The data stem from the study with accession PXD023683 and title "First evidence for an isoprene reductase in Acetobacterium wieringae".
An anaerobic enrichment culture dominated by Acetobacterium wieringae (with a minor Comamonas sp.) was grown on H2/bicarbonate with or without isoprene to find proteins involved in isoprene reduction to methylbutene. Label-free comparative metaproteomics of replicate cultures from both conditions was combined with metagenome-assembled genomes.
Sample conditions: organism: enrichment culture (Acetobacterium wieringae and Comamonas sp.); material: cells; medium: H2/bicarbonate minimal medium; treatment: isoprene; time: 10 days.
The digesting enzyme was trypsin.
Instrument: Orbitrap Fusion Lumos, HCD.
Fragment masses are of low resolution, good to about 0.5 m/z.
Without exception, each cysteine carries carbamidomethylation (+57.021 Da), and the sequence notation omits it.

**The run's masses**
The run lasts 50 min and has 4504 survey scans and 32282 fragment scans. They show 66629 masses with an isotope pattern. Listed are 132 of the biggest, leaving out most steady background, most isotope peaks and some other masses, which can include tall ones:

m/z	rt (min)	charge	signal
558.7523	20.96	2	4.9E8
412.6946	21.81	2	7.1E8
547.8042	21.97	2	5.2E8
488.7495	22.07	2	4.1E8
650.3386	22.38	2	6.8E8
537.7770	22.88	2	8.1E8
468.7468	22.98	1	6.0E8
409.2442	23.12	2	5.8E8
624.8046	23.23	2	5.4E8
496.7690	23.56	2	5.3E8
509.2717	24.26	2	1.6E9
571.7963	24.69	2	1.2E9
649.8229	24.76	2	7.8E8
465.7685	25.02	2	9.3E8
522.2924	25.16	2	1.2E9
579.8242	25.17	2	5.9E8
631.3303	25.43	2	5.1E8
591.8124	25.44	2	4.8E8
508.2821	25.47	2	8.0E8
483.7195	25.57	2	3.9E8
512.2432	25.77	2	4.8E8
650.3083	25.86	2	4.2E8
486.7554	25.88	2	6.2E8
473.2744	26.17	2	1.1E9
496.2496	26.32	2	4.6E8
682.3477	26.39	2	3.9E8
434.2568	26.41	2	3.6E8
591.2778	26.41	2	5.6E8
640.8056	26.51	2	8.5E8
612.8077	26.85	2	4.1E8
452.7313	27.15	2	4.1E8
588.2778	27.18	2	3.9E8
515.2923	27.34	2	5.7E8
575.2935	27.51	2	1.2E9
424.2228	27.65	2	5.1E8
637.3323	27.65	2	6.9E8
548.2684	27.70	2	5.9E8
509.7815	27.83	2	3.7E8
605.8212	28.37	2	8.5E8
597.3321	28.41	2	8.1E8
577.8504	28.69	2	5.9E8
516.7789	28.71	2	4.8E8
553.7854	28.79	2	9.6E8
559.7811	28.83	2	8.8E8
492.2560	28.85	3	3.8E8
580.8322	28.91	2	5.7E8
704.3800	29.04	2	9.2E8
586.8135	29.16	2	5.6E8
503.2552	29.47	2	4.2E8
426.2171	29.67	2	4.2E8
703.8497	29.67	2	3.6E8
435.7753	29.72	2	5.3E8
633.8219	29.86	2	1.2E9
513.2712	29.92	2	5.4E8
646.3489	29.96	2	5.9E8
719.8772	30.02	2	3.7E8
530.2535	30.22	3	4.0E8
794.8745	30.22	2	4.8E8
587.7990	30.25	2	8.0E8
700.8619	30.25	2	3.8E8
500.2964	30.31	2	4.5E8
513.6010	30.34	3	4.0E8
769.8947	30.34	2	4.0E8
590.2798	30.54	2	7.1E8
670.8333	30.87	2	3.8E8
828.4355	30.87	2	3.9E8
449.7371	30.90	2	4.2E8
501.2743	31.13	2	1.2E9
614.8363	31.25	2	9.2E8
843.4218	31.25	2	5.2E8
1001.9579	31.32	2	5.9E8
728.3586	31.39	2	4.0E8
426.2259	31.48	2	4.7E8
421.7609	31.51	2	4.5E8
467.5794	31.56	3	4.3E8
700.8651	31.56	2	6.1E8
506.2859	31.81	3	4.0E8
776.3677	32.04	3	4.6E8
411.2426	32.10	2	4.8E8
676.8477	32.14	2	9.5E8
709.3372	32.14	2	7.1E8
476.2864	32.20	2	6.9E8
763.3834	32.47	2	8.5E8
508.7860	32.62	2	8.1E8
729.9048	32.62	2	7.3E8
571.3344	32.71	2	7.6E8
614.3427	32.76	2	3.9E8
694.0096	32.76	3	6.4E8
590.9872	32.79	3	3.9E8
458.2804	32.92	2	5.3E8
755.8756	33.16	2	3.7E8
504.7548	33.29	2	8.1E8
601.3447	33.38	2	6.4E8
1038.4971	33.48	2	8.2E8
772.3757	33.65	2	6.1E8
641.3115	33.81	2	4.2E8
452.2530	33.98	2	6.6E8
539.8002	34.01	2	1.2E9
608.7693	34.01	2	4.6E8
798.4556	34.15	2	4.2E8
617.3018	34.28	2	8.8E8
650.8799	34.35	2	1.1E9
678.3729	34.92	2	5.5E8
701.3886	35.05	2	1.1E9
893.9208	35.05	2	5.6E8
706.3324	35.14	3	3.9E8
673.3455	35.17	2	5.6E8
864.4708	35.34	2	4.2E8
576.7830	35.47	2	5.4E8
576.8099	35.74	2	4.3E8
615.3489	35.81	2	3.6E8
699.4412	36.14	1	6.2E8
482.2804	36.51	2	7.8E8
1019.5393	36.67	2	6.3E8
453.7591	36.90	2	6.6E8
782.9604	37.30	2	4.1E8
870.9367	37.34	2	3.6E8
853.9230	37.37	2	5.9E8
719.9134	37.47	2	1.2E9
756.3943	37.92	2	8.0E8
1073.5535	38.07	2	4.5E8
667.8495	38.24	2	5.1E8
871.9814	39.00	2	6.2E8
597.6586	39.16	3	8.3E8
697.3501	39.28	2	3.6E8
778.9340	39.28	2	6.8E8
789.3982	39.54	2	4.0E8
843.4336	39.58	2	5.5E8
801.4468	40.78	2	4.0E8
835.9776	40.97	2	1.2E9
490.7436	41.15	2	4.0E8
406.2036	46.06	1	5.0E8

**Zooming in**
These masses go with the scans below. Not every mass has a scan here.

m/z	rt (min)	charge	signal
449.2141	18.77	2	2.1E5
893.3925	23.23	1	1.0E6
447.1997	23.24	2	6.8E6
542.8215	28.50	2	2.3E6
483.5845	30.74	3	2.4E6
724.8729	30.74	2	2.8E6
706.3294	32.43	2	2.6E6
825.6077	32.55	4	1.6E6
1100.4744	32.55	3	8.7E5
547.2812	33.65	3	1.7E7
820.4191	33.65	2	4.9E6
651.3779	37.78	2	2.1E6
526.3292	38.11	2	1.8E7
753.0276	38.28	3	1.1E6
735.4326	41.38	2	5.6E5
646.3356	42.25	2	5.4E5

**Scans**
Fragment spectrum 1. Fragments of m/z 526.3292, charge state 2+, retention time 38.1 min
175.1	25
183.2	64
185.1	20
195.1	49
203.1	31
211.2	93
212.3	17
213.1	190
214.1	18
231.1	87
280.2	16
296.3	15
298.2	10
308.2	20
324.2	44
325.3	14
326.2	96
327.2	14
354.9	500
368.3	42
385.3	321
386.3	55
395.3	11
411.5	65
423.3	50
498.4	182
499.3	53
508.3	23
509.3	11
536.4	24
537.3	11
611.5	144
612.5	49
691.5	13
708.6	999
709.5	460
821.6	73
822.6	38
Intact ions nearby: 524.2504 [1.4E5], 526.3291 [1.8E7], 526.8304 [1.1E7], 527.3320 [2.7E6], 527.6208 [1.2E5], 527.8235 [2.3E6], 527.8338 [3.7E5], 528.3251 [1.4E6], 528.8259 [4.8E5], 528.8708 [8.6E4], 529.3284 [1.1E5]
Top hit: ETLPLIPLR, probability 99%
Assigned peaks:
y6 708.6
y6 2+ 354.9
y6 isotope 709.5
y3 385.3
b2-H2O 213.1
y4 498.4
y5 611.5
b3-H2O 326.2
b2 231.1
y7 821.6
y7 2+ 411.5
y3 isotope 386.3
y4 isotope 499.3
b4-H2O 423.3
y5 isotope 612.5
y3-NH3 368.3
y7 isotope 822.6
a2 203.1
y1 175.1
b5-H2O 536.4
b5-H2O isotope 537.3

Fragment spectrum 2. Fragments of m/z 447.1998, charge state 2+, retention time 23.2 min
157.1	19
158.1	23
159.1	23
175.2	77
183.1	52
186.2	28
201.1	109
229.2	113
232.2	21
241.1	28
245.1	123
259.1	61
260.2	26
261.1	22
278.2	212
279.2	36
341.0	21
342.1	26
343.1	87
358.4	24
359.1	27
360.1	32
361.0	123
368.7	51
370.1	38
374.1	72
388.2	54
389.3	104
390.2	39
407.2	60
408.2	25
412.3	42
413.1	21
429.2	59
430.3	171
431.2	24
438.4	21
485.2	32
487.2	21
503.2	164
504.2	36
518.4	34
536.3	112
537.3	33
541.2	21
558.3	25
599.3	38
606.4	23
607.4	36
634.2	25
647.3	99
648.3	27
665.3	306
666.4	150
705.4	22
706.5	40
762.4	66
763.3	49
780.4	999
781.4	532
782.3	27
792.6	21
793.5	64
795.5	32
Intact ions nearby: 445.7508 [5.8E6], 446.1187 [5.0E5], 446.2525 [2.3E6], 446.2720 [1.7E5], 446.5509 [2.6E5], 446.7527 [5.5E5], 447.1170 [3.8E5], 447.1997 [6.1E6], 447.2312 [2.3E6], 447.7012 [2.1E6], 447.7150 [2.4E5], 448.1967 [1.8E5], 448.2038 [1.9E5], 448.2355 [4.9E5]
Top hit: IDEEEMK, probability 85%; or anything else, probability 15%
Assigned peaks:
y6 780.4
y6 isotope 781.4
y5 665.3
y2 278.2
y5 isotope 666.4
b2 229.2
y4 536.3
a2 201.1
y3-H2O 389.3
y5-H2O 647.3
y6-H2O 762.4
y3 407.2
y4-H2O 518.4
y4 isotope 537.3
b3 358.4
b4 487.2

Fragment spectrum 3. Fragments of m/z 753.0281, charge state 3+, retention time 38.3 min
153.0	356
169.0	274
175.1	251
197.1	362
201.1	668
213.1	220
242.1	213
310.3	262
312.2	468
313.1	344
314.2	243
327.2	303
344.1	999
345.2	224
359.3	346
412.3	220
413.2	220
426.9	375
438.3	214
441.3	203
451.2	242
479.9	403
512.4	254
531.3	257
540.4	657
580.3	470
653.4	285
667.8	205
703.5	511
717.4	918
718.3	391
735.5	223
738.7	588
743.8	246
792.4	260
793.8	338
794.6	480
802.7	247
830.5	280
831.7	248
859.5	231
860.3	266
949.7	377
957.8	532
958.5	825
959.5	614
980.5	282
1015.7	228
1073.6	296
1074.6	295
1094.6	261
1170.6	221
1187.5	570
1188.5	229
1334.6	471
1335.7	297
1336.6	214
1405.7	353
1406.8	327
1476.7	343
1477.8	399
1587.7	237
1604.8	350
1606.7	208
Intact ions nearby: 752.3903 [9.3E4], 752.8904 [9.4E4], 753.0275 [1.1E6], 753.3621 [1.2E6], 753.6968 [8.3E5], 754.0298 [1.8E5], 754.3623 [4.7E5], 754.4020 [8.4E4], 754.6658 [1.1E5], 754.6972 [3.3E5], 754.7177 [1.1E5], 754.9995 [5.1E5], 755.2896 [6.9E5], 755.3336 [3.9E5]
Top hit: PMDPVIQAAFNDGAIHEFER, probability 99%
Assigned peaks:
b3 344.1
y5 717.4
y8 958.5
a2 201.1
b5 540.4
y8 isotope 959.5
y13 2+ 738.7
y10 1187.5
y17 2+ 957.8
y12 2+ 703.5
y11 1334.6
y4 580.3
y8 2+ 479.9
y5 isotope 718.3
b8 2+ 426.9
y12 1405.7
y14 1604.8
y5 2+ 359.3
y13 1476.7
y12 isotope 1406.8
y11 isotope 1335.7
y9 1073.6
b6 653.4
y6 830.5
a5 512.4
y1 175.1
y3 451.2
y14-NH3 1587.7
y15 2+ 859.5
y10 isotope 1188.5
y10-NH3 1170.6
a4 413.2
y11 2+ 667.8
b4 441.3

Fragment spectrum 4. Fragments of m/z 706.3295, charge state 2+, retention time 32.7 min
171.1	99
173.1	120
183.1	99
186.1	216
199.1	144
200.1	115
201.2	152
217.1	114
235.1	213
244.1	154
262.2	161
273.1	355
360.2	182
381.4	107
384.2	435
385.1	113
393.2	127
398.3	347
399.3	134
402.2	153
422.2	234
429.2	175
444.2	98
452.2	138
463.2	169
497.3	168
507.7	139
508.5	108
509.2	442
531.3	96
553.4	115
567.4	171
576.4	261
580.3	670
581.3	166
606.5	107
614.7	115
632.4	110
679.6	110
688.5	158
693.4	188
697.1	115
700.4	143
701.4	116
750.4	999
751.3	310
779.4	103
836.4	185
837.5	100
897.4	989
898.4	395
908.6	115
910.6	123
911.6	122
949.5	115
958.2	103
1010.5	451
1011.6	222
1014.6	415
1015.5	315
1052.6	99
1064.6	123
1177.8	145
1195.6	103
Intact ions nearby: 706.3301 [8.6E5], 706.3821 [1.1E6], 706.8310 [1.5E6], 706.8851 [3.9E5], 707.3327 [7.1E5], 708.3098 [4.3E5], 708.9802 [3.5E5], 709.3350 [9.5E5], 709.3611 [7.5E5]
Top hit: ESGQLFGIASCDK, probability 99%
Assigned peaks:
y7 750.4
y8 897.4
y5 580.3
y9 1010.5
y4 509.2
b4-H2O 384.2
y8 isotope 898.4
y7 isotope 751.3
y3 422.2
y9 isotope 1011.6
y6 693.4
b5-H2O 497.3
y5 isotope 581.3
y2 262.2
y2-H2O 244.1
b4 402.2
b2-H2O 199.1
b2 217.1
y11 1195.6

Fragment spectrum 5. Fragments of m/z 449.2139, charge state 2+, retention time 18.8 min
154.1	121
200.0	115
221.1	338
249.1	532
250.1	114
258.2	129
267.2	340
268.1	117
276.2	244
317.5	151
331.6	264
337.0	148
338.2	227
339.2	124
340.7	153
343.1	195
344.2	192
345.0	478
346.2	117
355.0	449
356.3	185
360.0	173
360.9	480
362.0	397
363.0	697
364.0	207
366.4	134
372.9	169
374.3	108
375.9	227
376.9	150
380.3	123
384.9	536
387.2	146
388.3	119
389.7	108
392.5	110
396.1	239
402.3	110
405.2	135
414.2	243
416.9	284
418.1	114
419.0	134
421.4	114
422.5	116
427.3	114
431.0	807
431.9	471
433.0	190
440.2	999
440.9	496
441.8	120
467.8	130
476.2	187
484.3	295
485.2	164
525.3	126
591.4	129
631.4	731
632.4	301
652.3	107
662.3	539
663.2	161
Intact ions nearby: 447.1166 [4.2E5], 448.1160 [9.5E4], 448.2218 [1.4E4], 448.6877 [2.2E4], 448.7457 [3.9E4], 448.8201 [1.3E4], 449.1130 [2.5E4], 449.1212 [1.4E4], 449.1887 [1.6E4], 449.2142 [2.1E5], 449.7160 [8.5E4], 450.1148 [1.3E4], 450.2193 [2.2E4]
Top hit: EHFEHAK, probability 95%
Assigned peaks:
p-H2O 2+ 440.2
y5 631.4
b5-H2O 662.3
y6 2+ 384.9
b2-H2O 249.1
b2 267.2
y5 isotope 632.4
y4 484.3
b3 414.2
b5-H2O isotope 663.2

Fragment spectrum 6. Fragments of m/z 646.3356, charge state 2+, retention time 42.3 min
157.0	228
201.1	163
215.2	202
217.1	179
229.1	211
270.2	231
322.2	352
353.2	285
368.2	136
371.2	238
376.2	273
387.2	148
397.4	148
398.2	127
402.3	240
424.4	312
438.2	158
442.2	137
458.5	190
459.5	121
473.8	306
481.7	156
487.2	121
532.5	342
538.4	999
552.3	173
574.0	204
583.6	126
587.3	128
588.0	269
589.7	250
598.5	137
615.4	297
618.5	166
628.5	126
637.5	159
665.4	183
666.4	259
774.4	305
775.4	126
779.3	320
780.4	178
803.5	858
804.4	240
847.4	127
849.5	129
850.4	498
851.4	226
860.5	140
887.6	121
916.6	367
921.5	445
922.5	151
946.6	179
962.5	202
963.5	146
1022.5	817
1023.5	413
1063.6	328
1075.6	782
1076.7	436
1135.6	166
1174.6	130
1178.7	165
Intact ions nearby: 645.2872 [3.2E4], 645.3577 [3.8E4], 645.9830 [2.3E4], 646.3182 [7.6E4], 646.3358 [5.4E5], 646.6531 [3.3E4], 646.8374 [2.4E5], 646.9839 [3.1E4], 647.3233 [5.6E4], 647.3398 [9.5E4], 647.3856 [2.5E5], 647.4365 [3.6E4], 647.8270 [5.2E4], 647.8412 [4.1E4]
Top hit: [+43.0058]-LITAANLDDFR, probability 85%; or anything else, probability 15%
Assigned peaks:
y9 1022.5
y7 850.4
y8 921.5
y9 isotope 1023.5
y2 322.2
y6 779.3
b3-H2O 353.2
b3 371.2
b2 270.2
b1 157.0
y7 isotope 851.4
y5 665.4
y6 isotope 780.4
y4 552.3
y10 1135.6
p-H2O 2+ 637.5
y8 isotope 922.5
b4 442.2

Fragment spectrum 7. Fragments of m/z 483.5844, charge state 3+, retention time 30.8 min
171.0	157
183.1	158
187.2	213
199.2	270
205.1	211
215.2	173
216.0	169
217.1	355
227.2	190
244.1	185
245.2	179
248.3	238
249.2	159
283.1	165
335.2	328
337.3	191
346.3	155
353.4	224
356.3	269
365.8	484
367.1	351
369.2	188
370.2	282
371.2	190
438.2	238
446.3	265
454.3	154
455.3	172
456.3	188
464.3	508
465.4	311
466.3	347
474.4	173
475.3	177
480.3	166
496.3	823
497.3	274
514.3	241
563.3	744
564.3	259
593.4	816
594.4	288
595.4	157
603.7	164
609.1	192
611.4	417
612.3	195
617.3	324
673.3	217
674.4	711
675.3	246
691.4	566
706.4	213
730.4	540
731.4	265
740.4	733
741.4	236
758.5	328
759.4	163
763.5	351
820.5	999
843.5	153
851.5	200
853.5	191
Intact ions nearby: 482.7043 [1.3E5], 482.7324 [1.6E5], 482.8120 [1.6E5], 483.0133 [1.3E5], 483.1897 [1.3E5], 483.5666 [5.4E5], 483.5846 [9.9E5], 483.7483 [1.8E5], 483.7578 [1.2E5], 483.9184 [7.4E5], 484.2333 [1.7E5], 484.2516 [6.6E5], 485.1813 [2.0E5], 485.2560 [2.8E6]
Top hit: EIRDPFQVESTK, probability 99%
Assigned peaks:
b4-H2O 496.3
b5-H2O 593.4
y5 563.3
y6 691.4
y4 464.3
b5 611.4
y3 335.2
b6 758.5
y4-H2O 446.3
y5 isotope 564.3
b4 514.3
y2 248.3
b5 isotope 612.3
a2 215.2
b6 isotope 759.4
y6 2+ 346.3

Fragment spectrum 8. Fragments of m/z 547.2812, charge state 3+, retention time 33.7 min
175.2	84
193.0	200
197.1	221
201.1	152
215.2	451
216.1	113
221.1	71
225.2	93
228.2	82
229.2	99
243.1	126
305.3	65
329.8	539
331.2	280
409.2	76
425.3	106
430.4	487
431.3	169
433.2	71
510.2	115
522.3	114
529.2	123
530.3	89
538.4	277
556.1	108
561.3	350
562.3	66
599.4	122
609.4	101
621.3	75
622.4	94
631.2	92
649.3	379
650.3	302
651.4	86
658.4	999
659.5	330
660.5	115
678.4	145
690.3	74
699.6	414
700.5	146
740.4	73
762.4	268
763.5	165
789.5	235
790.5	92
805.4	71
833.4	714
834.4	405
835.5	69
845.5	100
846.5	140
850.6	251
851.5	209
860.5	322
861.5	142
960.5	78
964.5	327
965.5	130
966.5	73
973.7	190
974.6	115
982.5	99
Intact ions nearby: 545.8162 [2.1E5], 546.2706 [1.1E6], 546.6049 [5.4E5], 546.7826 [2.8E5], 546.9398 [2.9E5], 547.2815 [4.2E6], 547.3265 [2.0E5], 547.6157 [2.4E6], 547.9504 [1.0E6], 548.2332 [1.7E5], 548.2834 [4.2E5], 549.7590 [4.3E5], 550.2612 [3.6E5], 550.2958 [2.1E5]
Top hit: EIAESHLAMPMVVGR, probability 99%
Assigned peaks:
y6 658.4
b8-H2O 833.4
y6 2+ 329.8
y4 430.4
a2 215.2
y13 2+ 699.6
b8-H2O isotope 834.4
b6-H2O 649.3
y5 561.3
y6 isotope 659.5
b9-H2O 964.5
y8 860.5
y3 331.2
b7-H2O 762.4
y7 789.5
y9 973.7
y4 isotope 431.3
b7-H2O isotope 763.5
y8 isotope 861.5
b9-H2O isotope 965.5
b2 243.1
y11 2+ 599.4
y9 isotope 974.6
y10 2+ 556.1
b4-H2O 425.3
b9 982.5
b2-H2O 225.2
y7 isotope 790.5
y1 175.2
y5 isotope 562.3

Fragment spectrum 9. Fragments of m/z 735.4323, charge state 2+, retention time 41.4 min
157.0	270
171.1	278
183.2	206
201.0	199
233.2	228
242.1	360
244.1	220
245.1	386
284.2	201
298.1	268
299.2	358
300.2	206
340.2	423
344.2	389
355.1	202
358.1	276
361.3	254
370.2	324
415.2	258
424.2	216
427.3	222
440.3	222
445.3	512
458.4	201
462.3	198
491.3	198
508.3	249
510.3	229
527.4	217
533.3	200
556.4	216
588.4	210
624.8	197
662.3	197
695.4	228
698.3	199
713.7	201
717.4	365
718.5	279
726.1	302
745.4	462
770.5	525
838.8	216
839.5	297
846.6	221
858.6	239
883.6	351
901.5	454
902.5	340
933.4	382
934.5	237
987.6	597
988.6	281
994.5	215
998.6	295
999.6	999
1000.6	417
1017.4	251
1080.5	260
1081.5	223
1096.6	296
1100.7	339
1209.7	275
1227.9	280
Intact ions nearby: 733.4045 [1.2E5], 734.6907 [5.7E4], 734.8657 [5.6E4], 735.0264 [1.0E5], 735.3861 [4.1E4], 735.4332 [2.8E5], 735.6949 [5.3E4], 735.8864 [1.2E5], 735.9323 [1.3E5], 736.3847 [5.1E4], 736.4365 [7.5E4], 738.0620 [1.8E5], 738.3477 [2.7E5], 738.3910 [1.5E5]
Top hit: ALNALELGILTVDK, probability 99%
Assigned peaks:
y9 987.6
y4-NH3 445.3
y7 745.4
b3 299.2
y10 1100.7
b4 370.2
p-H2O 2+ 726.1
y9 isotope 988.6
y3 361.3
y8 858.6
y2-H2O 244.1
y4 462.3

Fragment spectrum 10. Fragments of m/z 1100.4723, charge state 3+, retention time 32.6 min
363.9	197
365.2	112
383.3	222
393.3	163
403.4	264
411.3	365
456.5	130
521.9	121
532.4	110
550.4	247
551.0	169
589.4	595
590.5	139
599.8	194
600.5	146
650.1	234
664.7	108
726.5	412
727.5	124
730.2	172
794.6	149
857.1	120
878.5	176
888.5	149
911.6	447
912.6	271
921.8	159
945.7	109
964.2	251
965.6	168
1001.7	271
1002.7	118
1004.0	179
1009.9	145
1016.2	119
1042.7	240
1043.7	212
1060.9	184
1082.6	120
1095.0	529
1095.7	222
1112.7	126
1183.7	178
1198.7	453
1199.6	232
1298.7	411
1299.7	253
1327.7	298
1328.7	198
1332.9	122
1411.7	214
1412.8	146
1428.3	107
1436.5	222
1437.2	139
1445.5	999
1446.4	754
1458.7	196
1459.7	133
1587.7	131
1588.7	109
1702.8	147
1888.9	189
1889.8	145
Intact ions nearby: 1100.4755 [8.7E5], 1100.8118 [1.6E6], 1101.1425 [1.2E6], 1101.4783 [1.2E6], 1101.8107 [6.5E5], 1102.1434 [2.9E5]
Top hit: TATHPQNGASFADLGEDEMEVGMGQHGEGGGGR, probability 99%
Assigned peaks:
y29 2+ 1445.5
y7 589.4
y13 1198.7
y10 911.6
y8 726.5
b13 1298.7
b4 411.3
y14 1327.7
y10 isotope 912.6
y20 2+ 1001.7
y5 403.4
b13 isotope 1299.7
y29 3+ 964.2
y12 2+ 550.4
y11 or b20-H2O 2+ 1042.7
b13 2+ 650.1
y13 isotope 1199.6
a4 383.3
b14 1411.7
y14 isotope 1328.7
y8 2+ 363.9
y15 1458.7
y13 2+ 599.8
y19 1888.9
b12 1183.7
b9 878.5
y15 2+ or y22 3+ 730.2
b10 965.6
b4-H2O 393.3
b18 2+ 921.8
y16 2+ 794.6
y17 1702.8
b14 isotope 1412.8
y19 isotope 1889.8
y30 3+ 1009.9
y7 isotope 590.5
y15 isotope 1459.7
y16 1587.7
y10 2+ 456.5
b11 1112.7
y8 isotope 727.5
y27 2+ 1332.9
y11 2+ 521.9
y12-NH3 1082.6
b17 2+ 857.1
y6 532.4
y16 isotope 1588.7
y14 2+ 664.7

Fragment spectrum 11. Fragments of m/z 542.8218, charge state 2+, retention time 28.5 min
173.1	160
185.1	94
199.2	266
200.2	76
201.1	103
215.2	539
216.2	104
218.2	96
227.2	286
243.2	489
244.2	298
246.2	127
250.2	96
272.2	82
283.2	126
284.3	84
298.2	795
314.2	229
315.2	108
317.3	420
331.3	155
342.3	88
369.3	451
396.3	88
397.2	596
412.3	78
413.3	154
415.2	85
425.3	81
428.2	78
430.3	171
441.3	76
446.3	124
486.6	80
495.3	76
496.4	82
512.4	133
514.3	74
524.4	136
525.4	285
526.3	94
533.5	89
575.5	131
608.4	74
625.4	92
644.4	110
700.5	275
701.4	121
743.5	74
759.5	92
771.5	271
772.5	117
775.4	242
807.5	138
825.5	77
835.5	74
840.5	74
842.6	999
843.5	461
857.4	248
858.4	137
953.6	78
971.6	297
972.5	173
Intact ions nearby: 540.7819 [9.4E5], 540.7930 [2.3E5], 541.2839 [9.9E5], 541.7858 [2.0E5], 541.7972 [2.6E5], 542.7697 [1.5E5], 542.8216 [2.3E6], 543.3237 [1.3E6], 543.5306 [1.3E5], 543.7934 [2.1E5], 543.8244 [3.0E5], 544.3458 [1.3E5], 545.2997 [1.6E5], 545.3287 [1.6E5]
Top hit: IEAAGNVVIAK, probability 95%
Assigned peaks:
y9 842.6
a2 215.2
b2 243.2
y9 isotope 843.5
y10 971.6
y7 700.5
y8 771.5
b3 314.2
y10 isotope 972.5
y4 430.3
y3 331.3
y4-NH3 413.3
y5-NH3 512.4
y7 isotope 701.4
y8 isotope 772.5
y2-NH3 201.1
y2 218.2
y10 2+ 486.6
y10-H2O 953.6
y4-H2O 412.3
y9-NH3 825.5

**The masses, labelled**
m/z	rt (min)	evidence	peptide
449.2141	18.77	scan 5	EHFEHAK
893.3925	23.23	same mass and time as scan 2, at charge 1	IDEEEMK
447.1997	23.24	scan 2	IDEEEMK
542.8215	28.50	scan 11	IEAAGNVVIAK
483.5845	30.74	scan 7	EIRDPFQVESTK
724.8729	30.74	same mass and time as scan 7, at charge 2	EIRDPFQVESTK
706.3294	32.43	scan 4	ESGQLFGIASCDK
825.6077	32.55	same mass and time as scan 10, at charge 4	TATHPQNGASFADLGEDEMEVGMGQHGEGGGGR
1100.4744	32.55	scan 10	TATHPQNGASFADLGEDEMEVGMGQHGEGGGGR
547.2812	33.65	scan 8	EIAESHLAMPMVVGR
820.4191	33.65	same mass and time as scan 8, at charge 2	EIAESHLAMPMVVGR
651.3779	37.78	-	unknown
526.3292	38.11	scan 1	ETLPLIPLR
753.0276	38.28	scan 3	PMDPVIQAAFNDGAIHEFER
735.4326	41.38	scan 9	ALNALELGILTVDK
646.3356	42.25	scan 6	[+43.0058]-LITAANLDDFR